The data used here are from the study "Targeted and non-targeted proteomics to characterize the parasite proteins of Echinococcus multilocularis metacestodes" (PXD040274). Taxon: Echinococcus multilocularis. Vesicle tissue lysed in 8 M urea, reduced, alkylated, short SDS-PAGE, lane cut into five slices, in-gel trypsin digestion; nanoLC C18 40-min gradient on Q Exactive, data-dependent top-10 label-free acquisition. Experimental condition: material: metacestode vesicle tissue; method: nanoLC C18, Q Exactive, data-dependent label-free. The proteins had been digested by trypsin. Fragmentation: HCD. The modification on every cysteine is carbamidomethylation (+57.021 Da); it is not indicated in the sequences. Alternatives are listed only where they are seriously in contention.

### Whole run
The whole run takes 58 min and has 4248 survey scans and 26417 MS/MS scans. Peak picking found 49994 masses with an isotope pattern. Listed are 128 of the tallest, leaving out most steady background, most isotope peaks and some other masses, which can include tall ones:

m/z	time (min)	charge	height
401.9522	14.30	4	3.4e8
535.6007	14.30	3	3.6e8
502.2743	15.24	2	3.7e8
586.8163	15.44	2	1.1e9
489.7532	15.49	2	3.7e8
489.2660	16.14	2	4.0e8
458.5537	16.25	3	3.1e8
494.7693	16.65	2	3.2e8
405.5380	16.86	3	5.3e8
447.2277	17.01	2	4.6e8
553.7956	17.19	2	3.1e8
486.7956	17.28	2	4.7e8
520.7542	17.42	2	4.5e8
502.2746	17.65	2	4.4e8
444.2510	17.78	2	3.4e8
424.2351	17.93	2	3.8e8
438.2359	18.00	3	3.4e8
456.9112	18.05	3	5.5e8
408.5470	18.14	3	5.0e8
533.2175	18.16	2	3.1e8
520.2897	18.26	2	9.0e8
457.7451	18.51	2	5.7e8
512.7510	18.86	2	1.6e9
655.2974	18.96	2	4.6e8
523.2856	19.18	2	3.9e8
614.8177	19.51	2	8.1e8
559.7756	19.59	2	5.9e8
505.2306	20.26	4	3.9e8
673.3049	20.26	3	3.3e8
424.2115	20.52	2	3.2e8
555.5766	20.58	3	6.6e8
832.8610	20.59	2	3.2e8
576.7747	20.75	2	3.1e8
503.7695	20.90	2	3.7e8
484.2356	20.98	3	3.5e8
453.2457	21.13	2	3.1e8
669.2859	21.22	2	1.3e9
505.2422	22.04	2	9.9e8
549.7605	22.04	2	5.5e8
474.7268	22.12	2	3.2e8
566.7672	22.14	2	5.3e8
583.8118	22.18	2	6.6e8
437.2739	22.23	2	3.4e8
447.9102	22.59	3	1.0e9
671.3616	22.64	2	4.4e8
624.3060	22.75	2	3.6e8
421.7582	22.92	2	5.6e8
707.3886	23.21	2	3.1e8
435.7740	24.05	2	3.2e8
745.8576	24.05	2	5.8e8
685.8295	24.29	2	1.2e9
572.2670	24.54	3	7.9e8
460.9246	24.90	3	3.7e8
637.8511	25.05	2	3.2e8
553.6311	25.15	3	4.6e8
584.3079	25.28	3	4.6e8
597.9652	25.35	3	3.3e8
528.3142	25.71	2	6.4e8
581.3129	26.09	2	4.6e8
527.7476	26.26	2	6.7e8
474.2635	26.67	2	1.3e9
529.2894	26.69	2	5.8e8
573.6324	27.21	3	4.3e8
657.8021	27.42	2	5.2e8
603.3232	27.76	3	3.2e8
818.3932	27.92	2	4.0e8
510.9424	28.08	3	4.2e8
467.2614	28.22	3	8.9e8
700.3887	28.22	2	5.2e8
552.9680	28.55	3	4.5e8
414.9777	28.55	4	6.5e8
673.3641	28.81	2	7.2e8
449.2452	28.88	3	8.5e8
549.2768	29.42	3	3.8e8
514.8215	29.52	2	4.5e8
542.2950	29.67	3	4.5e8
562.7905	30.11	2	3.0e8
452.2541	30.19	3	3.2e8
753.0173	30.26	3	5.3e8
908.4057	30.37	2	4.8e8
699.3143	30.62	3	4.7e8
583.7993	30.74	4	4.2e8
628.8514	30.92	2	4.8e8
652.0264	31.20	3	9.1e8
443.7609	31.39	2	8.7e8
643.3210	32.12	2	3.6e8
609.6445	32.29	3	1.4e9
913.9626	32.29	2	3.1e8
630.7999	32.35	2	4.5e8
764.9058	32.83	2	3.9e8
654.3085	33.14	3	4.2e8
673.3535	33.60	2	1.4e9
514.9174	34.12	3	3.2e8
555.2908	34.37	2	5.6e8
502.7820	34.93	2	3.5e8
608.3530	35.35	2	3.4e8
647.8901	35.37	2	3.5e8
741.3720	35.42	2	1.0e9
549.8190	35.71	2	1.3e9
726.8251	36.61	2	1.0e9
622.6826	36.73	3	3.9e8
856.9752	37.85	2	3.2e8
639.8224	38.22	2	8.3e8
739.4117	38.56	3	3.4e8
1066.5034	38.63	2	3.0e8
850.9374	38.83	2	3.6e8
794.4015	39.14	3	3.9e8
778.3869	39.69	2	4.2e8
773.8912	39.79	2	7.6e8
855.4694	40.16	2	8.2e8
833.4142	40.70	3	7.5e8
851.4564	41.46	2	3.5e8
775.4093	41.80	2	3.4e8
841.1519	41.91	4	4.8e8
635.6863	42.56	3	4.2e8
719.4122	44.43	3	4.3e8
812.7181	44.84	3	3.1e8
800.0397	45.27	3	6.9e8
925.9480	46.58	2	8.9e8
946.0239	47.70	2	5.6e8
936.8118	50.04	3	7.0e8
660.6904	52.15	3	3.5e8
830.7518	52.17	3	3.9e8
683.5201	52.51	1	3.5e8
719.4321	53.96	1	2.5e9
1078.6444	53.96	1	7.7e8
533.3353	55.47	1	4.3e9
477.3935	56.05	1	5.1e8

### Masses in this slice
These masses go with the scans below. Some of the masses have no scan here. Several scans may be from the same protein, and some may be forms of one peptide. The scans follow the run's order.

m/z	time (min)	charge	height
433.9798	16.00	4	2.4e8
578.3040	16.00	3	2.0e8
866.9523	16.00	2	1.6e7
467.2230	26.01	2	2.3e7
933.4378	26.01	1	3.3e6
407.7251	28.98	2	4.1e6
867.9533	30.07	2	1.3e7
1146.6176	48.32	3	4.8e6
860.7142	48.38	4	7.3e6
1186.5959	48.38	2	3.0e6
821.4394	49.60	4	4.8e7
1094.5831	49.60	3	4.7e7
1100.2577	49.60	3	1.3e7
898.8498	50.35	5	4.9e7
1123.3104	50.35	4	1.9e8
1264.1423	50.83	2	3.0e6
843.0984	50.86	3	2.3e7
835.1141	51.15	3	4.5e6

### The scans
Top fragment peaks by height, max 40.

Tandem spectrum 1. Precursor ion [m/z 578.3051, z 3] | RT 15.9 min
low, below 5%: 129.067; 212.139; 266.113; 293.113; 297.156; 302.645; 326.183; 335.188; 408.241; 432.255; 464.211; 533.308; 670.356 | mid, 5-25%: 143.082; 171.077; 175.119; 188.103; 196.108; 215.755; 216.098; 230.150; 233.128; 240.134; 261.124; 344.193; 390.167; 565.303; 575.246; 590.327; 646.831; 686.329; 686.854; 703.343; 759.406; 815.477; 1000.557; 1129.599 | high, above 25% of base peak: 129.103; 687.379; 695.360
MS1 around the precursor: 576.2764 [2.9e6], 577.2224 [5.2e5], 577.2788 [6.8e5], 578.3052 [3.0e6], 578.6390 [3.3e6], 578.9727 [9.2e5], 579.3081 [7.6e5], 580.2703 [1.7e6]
Assignment: NTKPYEGQKPGTSGLR
Confidence: 99%
Source protein: phosphoglucomutase (alpha-D-glucose-1,6-bisphosphate-dependent) (EmuJ_000943900, A0A068YB15)
Explained peaks:
mz,ion
175.119,y1
188.103,a2
212.139,int. TK-H2O
216.098,b2
230.150,int. TK
233.128,int. PY-CO
261.124,int. PY
293.113,int. YE
326.183,b3-H2O
335.188,y7-H2O²⁺
344.193,b3
390.167,int. PYE
408.241,y8²⁺
432.255,y4
533.308,y5
565.303,y11²⁺
575.246,int. PYEGQ
590.327,y6
646.831,y12²⁺
670.356,y7-NH3
686.329,b13-NH3²⁺
686.854,y13-NH3²⁺
687.379,y7
695.360,y13²⁺
703.343,int. PYEGQK
759.406,y14²⁺
815.477,y8
1000.557,y10
1129.599,y11

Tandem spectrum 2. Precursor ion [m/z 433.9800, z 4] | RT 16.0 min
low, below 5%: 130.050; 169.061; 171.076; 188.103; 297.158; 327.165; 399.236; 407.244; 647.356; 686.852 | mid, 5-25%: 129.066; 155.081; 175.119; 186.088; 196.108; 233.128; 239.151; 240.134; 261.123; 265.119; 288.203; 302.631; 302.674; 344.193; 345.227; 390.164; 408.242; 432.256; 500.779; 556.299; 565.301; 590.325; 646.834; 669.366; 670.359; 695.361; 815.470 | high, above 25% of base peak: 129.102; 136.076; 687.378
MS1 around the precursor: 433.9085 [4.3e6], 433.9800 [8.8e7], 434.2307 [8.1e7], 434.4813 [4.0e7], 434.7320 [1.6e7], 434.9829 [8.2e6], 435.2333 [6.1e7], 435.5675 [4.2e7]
The same neutral mass as scan 1, in a different charge state and at about the same time. Shared peaks include scan 1's y4, y6, y7, y8, y8²⁺, y11²⁺, y12²⁺ and y13²⁺.
Assignment: NTKPYEGQKPGTSGLR
Confidence: 99%
Source protein: phosphoglucomutase (alpha-D-glucose-1,6-bisphosphate-dependent) (EmuJ_000943900, A0A068YB15)
Explained peaks:
mz,ion
136.076,immonium Y
155.081,int. PG
175.119,y1
186.088,int. GQ
188.103,a2
233.128,int. PY-CO
261.123,int. PY
288.203,y2
327.165,b3-NH3
344.193,b3
345.227,y3
390.164,int. PYE
399.236,y8-H2O²⁺
408.242,y8²⁺
432.256,y4
500.779,y10²⁺
556.299,y11-H2O²⁺
565.301,y11²⁺
590.325,y6
646.834,y12²⁺
669.366,y7-H2O
670.359,y7-NH3
686.852,y13-NH3²⁺
687.378,y7
695.361,y13²⁺
815.470,y8

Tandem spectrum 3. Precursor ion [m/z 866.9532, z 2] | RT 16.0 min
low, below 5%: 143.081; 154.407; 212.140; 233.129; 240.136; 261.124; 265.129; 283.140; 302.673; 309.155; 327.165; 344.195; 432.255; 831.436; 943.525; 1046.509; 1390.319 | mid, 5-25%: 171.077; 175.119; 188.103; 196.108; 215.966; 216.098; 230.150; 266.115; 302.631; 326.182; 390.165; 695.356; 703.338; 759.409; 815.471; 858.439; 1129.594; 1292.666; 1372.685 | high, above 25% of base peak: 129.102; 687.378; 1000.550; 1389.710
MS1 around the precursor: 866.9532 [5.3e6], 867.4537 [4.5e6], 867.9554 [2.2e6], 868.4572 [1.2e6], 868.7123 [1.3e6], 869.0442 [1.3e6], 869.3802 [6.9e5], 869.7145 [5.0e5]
Same neutral mass as scan 2, in a different charge state and at about the same time. Shared peaks include scan 2's b3, y1, y4, y7, y8 and y13²⁺.
Assignment: NTKPYEGQKPGTSGLR
Confidence: 99%
Source protein: phosphoglucomutase (alpha-D-glucose-1,6-bisphosphate-dependent) (EmuJ_000943900, A0A068YB15)
Explained peaks:
mz,ion
175.119,y1
188.103,a2
212.140,int. TK-H2O
216.098,b2
230.150,int. TK
233.129,int. PY-CO
261.124,int. PY
326.182,b3-H2O
327.165,b3-NH3
344.195,b3
390.165,int. PYE
432.255,y4
687.378,y7
695.356,y13²⁺
703.338,int. PYEGQK
759.409,y14²⁺
815.471,y8
858.439,p-NH3²⁺
943.525,y9
1000.550,y10
1129.594,y11
1292.666,y12
1372.685,y13-NH3
1389.710,y13

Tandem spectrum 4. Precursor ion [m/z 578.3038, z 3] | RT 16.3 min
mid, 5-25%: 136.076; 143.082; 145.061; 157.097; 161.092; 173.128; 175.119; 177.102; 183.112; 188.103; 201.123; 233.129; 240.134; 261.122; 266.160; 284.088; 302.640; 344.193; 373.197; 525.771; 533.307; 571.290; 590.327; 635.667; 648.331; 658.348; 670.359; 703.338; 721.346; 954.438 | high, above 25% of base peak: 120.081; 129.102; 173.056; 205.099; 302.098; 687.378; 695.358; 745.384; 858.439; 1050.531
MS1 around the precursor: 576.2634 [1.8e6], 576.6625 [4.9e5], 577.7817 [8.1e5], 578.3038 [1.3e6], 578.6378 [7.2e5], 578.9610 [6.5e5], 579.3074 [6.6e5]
The same neutral mass as scan 2, in a different charge state and at about the same time. Shared peaks include that scan's b3, y1, y6, y7 and y13²⁺.
Assignment: NTKPYEGQKPGTSGLR
Confidence: 90%
Source protein: phosphoglucomutase (alpha-D-glucose-1,6-bisphosphate-dependent) (EmuJ_000943900, A0A068YB15)
Explained peaks:
mz,ion
136.076,immonium Y
175.119,y1
188.103,a2
344.193,b3
533.307,y5
590.327,y6
687.378,y7
695.358,y13²⁺
703.338,int. PYEGQK

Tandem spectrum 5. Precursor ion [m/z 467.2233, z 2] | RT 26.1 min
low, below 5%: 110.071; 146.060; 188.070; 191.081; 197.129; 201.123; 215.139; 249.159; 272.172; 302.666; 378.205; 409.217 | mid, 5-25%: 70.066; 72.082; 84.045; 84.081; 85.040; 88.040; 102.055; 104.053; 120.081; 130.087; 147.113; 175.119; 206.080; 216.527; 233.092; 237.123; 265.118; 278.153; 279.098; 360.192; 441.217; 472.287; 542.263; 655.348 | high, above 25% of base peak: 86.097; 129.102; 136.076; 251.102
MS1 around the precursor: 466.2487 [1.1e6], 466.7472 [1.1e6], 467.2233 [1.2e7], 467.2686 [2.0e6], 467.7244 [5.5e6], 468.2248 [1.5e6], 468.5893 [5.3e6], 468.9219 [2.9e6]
Assignment: DYITYMK
Confidence: 99%
Source protein: phosphoglucomutase (alpha-D-glucose-1,6-bisphosphate-dependent) (EmuJ_000943900, A0A068YB15)
Explained peaks:
mz,ion
84.081,immonium K-NH3
86.097,immonium L/I
88.040,a1
104.053,immonium M
129.102,y1-H2O
130.087,y1-NH3
136.076,immonium Y
147.113,y1
197.129,int. IT-H2O
215.139,int. IT
237.123,int. TY-CO
251.102,a2
265.118,int. TY
278.153,y2
279.098,b2
360.192,int. YIT-H2O
378.205,int. YIT
441.217,y3
542.263,y4
655.348,y5

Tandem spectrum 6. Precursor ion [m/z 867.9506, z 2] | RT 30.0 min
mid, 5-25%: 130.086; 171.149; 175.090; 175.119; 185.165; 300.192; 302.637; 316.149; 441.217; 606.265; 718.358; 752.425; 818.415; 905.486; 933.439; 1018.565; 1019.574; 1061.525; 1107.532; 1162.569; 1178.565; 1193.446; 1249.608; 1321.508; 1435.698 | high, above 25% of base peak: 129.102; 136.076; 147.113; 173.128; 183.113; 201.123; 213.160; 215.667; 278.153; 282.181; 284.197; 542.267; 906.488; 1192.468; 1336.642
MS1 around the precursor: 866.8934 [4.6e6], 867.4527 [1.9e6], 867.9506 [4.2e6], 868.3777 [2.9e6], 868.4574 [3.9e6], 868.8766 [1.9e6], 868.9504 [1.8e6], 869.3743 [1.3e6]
Against scan 5, the neutral mass is about 801.45 Da heavier. Recurring here: that scan's y1, y2, y3 and y4.
Assignment: VTVVSSTKDYITYMK
Confidence: 99%
Source protein: phosphoglucomutase (alpha-D-glucose-1,6-bisphosphate-dependent) (EmuJ_000943900, A0A068YB15)
Explained peaks:
mz,ion
129.102,y1-H2O
130.086,y1-NH3
136.076,immonium Y
147.113,y1
173.128,a2
183.113,b2-H2O
201.123,b2
278.153,y2
282.181,b3-H2O
300.192,b3
441.217,y3
542.267,y4
718.358,y12²⁺
818.415,y6
933.439,y7
1061.525,y8
1162.569,y9
1249.608,y10
1336.642,y11
1435.698,y12

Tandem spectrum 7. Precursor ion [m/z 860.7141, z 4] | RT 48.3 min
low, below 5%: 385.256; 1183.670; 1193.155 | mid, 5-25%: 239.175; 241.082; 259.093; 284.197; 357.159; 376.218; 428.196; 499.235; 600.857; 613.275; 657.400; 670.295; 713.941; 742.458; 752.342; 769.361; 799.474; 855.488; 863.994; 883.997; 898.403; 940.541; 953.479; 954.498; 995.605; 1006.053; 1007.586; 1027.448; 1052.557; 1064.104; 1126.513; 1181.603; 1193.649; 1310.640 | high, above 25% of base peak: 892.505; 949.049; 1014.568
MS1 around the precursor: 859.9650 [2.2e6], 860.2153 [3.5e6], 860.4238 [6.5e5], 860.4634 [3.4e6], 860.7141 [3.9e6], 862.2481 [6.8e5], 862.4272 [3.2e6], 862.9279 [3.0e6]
Assignment: AIVPVCAANGVEEVMIGENGILSTPAVSTIIRR picked at isotope +3
Confidence: 90%
Source protein: phosphoglucomutase (alpha-D-glucose-1,6-bisphosphate-dependent) (EmuJ_000943900, A0A068YB15)
Explained peaks:
mz,ion
241.082,int. EE-H2O
259.093,int. EE
284.197,b3
357.159,int. PVC
428.196,int. PVCA
499.235,int. PVCAA
600.857,y11²⁺
613.275,int. PVCAAN
657.400,y12²⁺
713.941,y13²⁺
742.458,y14²⁺
799.474,y15²⁺
855.488,y16-NH3²⁺
863.994,y16²⁺
883.997,y17-NH3²⁺
892.505,y17²⁺
940.541,y18-NH3²⁺
949.049,y18²⁺
953.479,b10
995.605,y9-NH3
1006.053,y19-NH3²⁺
1014.568,y19²⁺
1052.557,b11
1064.104,y20²⁺
1181.603,b12
1183.670,y11-NH3
1193.155,y22²⁺
1193.649,y22²⁺ iso1
1310.640,b13

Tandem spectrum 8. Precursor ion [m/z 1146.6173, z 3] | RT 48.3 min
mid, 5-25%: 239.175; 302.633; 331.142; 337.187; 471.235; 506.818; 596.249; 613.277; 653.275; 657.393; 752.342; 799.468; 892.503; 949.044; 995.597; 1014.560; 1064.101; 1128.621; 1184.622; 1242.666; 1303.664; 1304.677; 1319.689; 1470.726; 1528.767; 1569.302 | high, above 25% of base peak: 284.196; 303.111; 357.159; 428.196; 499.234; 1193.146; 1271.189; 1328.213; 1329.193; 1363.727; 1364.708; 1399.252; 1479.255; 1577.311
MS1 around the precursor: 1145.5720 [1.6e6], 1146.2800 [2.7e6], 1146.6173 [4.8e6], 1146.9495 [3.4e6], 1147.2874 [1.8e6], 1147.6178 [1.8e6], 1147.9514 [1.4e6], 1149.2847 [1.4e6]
Assignment: AIVPVCAANGVEEVMIGENGILSTPAVSTIIRR picked at isotope +1
Confidence: 99%
Source protein: phosphoglucomutase (alpha-D-glucose-1,6-bisphosphate-dependent) (EmuJ_000943900, A0A068YB15)
Explained peaks:
mz,ion
284.196,b3
303.111,int. CAA
331.142,int. VCA
357.159,int. PVC
428.196,int. PVCA
499.234,int. PVCAA
506.818,y9²⁺
613.277,int. PVCAAN
657.393,y12²⁺
799.468,y15²⁺
892.503,y17²⁺
949.044,y18²⁺
995.597,y9-NH3
1014.560,y19²⁺
1064.101,y20²⁺
1128.621,y21²⁺
1184.622,y22-NH3²⁺
1193.146,y22²⁺
1242.666,y23²⁺
1271.189,y24²⁺
1319.689,y25-NH3²⁺
1328.213,y25²⁺
1363.727,y26²⁺
1399.252,y27²⁺
1470.726,y28-NH3²⁺
1479.255,y28²⁺
1528.767,y29²⁺
1577.311,y30²⁺

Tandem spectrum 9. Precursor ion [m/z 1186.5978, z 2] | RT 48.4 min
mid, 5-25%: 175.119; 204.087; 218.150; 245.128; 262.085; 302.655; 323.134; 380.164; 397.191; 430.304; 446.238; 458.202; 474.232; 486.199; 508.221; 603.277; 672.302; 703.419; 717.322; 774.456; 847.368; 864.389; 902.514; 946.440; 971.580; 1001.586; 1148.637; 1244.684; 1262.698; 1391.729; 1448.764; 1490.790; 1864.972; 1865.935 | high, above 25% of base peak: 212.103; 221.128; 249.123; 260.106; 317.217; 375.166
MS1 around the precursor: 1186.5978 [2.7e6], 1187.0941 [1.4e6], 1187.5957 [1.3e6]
Assignment: TFMQPNYVENFVQACLIVAK
Confidence: 99%
Source protein: phosphoglucomutase (alpha-D-glucose-1,6-bisphosphate-dependent) (EmuJ_000943900, A0A068YB15)
Explained peaks:
mz,ion
212.103,int. PN
218.150,y2
221.128,a2
249.123,b2
260.106,int. MQ
317.217,y3
375.166,int. PNY
380.164,b3
430.304,y4
446.238,int. FVQA
474.232,int. PNYV
508.221,b4
603.277,int. PNYVE
703.419,y6
717.322,int. PNYVEN
774.456,y7
902.514,y8
1001.586,y9
1148.637,y10
1262.698,y11
1391.729,y12
1490.790,y13
1864.972,y16

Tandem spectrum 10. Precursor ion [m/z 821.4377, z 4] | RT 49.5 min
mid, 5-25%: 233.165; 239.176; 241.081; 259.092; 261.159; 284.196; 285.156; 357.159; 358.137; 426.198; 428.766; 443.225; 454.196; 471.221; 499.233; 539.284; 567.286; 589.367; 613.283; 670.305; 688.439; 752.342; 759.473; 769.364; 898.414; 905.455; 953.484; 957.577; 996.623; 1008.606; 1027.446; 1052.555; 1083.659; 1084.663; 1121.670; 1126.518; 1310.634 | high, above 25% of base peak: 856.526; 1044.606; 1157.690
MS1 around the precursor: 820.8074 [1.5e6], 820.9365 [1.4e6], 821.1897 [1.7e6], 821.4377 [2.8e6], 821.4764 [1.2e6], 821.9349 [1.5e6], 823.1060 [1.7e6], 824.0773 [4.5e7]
Assignment: AIVPVCAANGVEEVMIGENGILSTPAVSTIIR picked at isotope +2
Confidence: 65%
Other candidates: AIVPVCAANGVEEVMIGEN[Deamidated]GILSTPAVSTIIR picked at isotope +1 (prob. 25%)
Source protein: phosphoglucomutase (alpha-D-glucose-1,6-bisphosphate-dependent) (EmuJ_000943900, A0A068YB15)
Explained peaks, assuming the first:
mz,ion
241.081,int. EE-H2O
259.092,int. EE
284.196,b3
285.156,int. NGI
357.159,int. PVC
358.137,int. GENG
428.766,y8²⁺
499.233,int. PVCAA
589.367,y5
688.439,y6
759.473,y7
856.526,y8
953.484,b10
957.577,y9
1044.606,y10
1052.555,b11
1157.690,y11
1310.634,b13

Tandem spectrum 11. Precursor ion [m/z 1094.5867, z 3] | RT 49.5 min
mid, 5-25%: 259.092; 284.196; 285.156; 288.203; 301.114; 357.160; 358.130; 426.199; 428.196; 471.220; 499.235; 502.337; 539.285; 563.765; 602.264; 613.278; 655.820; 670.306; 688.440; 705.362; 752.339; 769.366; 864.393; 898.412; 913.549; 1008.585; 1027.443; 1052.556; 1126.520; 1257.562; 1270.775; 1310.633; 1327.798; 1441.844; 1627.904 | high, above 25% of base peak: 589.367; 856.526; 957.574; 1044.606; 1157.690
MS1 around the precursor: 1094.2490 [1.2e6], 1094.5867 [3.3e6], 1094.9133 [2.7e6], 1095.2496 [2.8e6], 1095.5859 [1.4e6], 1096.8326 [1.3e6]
Assignment: AIVPVCAANGVEEVMIGENGILSTPAVSTIIR picked at isotope +1
Confidence: 90%
Source protein: phosphoglucomutase (alpha-D-glucose-1,6-bisphosphate-dependent) (EmuJ_000943900, A0A068YB15)
Explained peaks:
mz,ion
259.092,int. EE
284.196,b3
285.156,int. NGI
288.203,y2
301.114,int. GEN
357.160,int. PVC
428.196,int. PVCA
499.235,int. PVCAA
502.337,y4
589.367,y5
613.278,int. PVCAAN
688.440,y6
856.526,y8
957.574,y9
1044.606,y10
1052.556,b11
1157.690,y11
1270.775,y12
1310.633,b13
1327.798,y13
1441.844,y14
1627.904,y16

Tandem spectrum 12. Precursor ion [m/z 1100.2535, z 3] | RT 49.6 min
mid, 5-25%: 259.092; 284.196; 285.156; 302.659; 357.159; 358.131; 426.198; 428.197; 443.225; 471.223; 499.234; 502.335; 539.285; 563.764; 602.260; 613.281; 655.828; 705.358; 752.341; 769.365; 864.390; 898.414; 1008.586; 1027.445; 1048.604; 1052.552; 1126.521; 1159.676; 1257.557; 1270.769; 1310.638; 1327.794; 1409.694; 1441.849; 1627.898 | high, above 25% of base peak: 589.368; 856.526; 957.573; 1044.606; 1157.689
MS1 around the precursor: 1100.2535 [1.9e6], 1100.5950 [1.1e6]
Assignment: AIVPVCAANGVEEVM[Oxidation]IGENGILSTPAVSTIIR picked at isotope +2
Confidence: 90%
Source protein: phosphoglucomutase (alpha-D-glucose-1,6-bisphosphate-dependent) (EmuJ_000943900, A0A068YB15)
Explained peaks:
mz,ion
259.092,int. EE
284.196,b3
285.156,int. NGI
357.159,int. PVC
428.197,int. PVCA
499.234,int. PVCAA
502.335,y4
589.368,y5
613.281,int. PVCAAN
856.526,y8
957.573,y9
1044.606,y10
1052.552,b11
1157.689,y11
1270.769,y12
1310.638,b13
1327.794,y13
1441.849,y14
1627.898,y16

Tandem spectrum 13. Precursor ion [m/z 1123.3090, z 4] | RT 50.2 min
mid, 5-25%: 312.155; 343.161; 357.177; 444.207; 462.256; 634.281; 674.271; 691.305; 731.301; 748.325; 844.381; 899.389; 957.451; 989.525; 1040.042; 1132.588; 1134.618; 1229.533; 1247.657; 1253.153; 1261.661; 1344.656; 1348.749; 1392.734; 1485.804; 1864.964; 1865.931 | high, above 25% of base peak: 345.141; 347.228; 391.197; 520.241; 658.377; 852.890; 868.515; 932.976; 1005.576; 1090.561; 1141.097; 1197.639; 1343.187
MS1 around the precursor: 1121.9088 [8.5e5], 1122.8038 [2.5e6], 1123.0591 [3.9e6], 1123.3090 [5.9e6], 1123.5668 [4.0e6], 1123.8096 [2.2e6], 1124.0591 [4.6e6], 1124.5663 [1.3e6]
Assignment: YNIENGGPATETITNEVYQITTTISEYHTLEHPLPVDLSK picked at isotope +2
Confidence: 98%
Source protein: phosphoglucomutase (alpha-D-glucose-1,6-bisphosphate-dependent) (EmuJ_000943900, A0A068YB15)
Explained peaks:
mz,ion
312.155,int. PVD
343.161,int. NEV
345.141,int. TNE
347.228,y3
357.177,int. NIE
391.197,b3
444.207,int. TNEV
462.256,y4
520.241,b4
634.281,b5
658.377,y6
674.271,b6-NH3
691.305,b6
731.301,b7-NH3
748.325,b7
868.515,y8
899.389,b9-NH3
932.976,y16²⁺
989.525,y17²⁺
1005.576,y9
1040.042,y18²⁺
1090.561,y19²⁺
1132.588,y20-NH3²⁺
1134.618,y10
1141.097,y20²⁺
1197.639,y21²⁺
1229.533,b12-H2O
1253.153,y22-NH3²⁺
1261.661,y22²⁺
1343.187,y23²⁺
1348.749,y12
1392.734,y24²⁺
1485.804,y13
1864.964,y16

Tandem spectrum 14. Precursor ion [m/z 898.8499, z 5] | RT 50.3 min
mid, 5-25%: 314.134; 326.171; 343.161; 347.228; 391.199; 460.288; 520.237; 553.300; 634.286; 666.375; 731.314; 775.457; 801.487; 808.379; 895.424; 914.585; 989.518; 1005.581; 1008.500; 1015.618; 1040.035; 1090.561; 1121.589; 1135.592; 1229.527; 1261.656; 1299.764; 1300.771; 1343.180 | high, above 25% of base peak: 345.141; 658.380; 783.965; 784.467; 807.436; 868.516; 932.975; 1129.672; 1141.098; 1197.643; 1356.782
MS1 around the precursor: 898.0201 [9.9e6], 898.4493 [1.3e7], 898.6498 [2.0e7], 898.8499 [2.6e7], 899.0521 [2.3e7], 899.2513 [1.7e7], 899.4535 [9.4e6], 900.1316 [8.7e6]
Assignment: YNIENGGPATETITNEVYQITTTISEYHTLEHPLPVDLSK picked at isotope +2
Confidence: 85%
Source protein: phosphoglucomutase (alpha-D-glucose-1,6-bisphosphate-dependent) (EmuJ_000943900, A0A068YB15)
Explained peaks:
mz,ion
343.161,int. NEV
345.141,int. TNE
347.228,y3
391.199,b3
520.237,b4
634.286,b5
658.380,y6
666.375,y12-NH3²⁺
731.314,b7-NH3
868.516,y8
932.975,y16²⁺
989.518,y17²⁺
1005.581,y9
1040.035,y18²⁺
1090.561,y19²⁺
1141.098,y20²⁺
1197.643,y21²⁺
1229.527,b12-H2O
1261.656,y22²⁺
1343.180,y23²⁺

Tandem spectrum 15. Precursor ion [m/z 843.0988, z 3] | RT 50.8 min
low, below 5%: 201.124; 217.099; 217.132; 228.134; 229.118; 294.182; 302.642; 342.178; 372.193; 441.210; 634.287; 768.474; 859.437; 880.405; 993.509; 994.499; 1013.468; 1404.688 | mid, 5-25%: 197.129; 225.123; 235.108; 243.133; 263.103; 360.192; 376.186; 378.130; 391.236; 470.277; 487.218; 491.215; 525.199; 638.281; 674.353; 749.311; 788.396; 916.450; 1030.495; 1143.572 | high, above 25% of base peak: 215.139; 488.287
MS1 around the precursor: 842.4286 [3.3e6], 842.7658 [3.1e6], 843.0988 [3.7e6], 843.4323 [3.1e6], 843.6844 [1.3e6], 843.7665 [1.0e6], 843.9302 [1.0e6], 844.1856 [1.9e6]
Assignment: EIFDFDLIKNFLNGANGEPPFK picked at isotope +2
Confidence: 99%
Source protein: phosphoglucomutase (alpha-D-glucose-1,6-bisphosphate-dependent) (EmuJ_000943900, A0A068YB15)
Explained peaks:
mz,ion
201.124,int. DL-CO
215.139,a2
225.123,b2-H2O
228.134,int. LN
229.118,int. DL
235.108,int. FD-CO
243.133,b2
263.103,int. FD
294.182,y2
372.193,b3-H2O
376.186,int. IFD
378.130,int. DFD
391.236,y3
470.277,y4-H2O
487.218,b4-H2O
488.287,y4
491.215,int. DFDL
525.199,int. FDFD
634.287,b5-H2O
674.353,y6
749.311,b6-H2O
788.396,y7
859.437,y8
880.405,b7
916.450,y9
993.509,b8
1013.468,y10-NH3
1030.495,y10
1143.572,y11
1404.688,y13

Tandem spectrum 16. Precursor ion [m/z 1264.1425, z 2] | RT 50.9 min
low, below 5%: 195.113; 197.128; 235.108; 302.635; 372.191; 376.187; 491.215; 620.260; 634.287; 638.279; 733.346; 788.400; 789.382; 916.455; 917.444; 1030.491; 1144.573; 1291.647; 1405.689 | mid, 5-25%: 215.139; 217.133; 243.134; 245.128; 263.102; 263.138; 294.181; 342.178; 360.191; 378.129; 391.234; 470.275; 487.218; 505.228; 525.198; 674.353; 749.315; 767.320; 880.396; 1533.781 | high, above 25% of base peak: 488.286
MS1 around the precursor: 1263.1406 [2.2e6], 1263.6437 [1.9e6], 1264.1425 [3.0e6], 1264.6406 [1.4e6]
Assignment: EIFDFDLIKNFLN[Deamidated]GANGEPPFK picked at isotope +1
Confidence: 40%
Other candidates: EIFDFDLIKNFLNGAN[Deamidated]GEPPFK picked at isotope +1 (prob. 35%); EIFDFDLIKNFLNGANGEPPFK picked at isotope +2 (prob. 5%)
Source protein: phosphoglucomutase (alpha-D-glucose-1,6-bisphosphate-dependent) (EmuJ_000943900, A0A068YB15)
Explained peaks, assuming the first:
mz,ion
195.113,int. PP
215.139,a2
217.133,int. PF-CO
235.108,int. FD-CO
243.134,b2
245.128,int. PF
263.102,int. FD
294.181,y2
372.191,b3-H2O
376.187,int. IFD
378.129,int. DFD
391.234,y3
470.275,y4-H2O
487.218,b4-H2O
488.286,y4
491.215,int. DFDL
505.228,b4
525.198,int. FDFD
634.287,b5-H2O
674.353,y6
749.315,b6-H2O
767.320,b6
788.400,y7
880.396,b7
916.455,y9
1144.573,y11
1291.647,y12
1405.689,y13
1533.781,y14

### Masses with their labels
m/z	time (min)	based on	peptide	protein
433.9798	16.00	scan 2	NTKPYEGQKPGTSGLR	phosphoglucomutase (alpha-D-glucose-1,6-bisphosphate-dependent) (A0A068YB15)
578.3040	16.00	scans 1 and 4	NTKPYEGQKPGTSGLR	phosphoglucomutase (alpha-D-glucose-1,6-bisphosphate-dependent) (A0A068YB15)
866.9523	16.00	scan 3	NTKPYEGQKPGTSGLR	phosphoglucomutase (alpha-D-glucose-1,6-bisphosphate-dependent) (A0A068YB15)
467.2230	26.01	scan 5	DYITYMK	phosphoglucomutase (alpha-D-glucose-1,6-bisphosphate-dependent) (A0A068YB15)
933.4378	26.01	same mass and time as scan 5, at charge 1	DYITYMK	phosphoglucomutase (alpha-D-glucose-1,6-bisphosphate-dependent) (A0A068YB15)
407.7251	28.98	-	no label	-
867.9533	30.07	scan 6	VTVVSSTKDYITYMK	phosphoglucomutase (alpha-D-glucose-1,6-bisphosphate-dependent) (A0A068YB15)
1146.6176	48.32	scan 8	AIVPVCAANGVEEVMIGENGILSTPAVSTIIRR picked at isotope +1	phosphoglucomutase (alpha-D-glucose-1,6-bisphosphate-dependent) (A0A068YB15)
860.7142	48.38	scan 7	AIVPVCAANGVEEVMIGENGILSTPAVSTIIRR picked at isotope +3	phosphoglucomutase (alpha-D-glucose-1,6-bisphosphate-dependent) (A0A068YB15)
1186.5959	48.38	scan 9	TFMQPNYVENFVQACLIVAK	phosphoglucomutase (alpha-D-glucose-1,6-bisphosphate-dependent) (A0A068YB15)
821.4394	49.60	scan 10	AIVPVCAANGVEEVMIGENGILSTPAVSTIIR picked at isotope +2 (uncertain)	phosphoglucomutase (alpha-D-glucose-1,6-bisphosphate-dependent) (A0A068YB15)
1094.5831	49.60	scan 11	AIVPVCAANGVEEVMIGENGILSTPAVSTIIR picked at isotope +1	phosphoglucomutase (alpha-D-glucose-1,6-bisphosphate-dependent) (A0A068YB15)
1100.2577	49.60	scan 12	AIVPVCAANGVEEVM[Oxidation]IGENGILSTPAVSTIIR picked at isotope +2	phosphoglucomutase (alpha-D-glucose-1,6-bisphosphate-dependent) (A0A068YB15)
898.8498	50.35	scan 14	YNIENGGPATETITNEVYQITTTISEYHTLEHPLPVDLSK picked at isotope +2	phosphoglucomutase (alpha-D-glucose-1,6-bisphosphate-dependent) (A0A068YB15)
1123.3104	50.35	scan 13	YNIENGGPATETITNEVYQITTTISEYHTLEHPLPVDLSK picked at isotope +2	phosphoglucomutase (alpha-D-glucose-1,6-bisphosphate-dependent) (A0A068YB15)
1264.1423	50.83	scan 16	EIFDFDLIKNFLN[Deamidated]GANGEPPFK picked at isotope +1 (uncertain)	phosphoglucomutase (alpha-D-glucose-1,6-bisphosphate-dependent) (A0A068YB15)
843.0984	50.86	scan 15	EIFDFDLIKNFLNGANGEPPFK picked at isotope +2	phosphoglucomutase (alpha-D-glucose-1,6-bisphosphate-dependent) (A0A068YB15)
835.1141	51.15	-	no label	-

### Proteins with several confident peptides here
- Scans 1, 2, 3, 4, 5, 6, 7, 8, 9, 10, 11, 12, 13, 14, 15 and 16: 8 peptides of phosphoglucomutase (alpha-D-glucose-1,6-bisphosphate-dependent) (EmuJ_000943900, A0A068YB15). These scans cover residues 11-26, 31-50, 78-110, 136-175 and 191-227 of its 577 residues.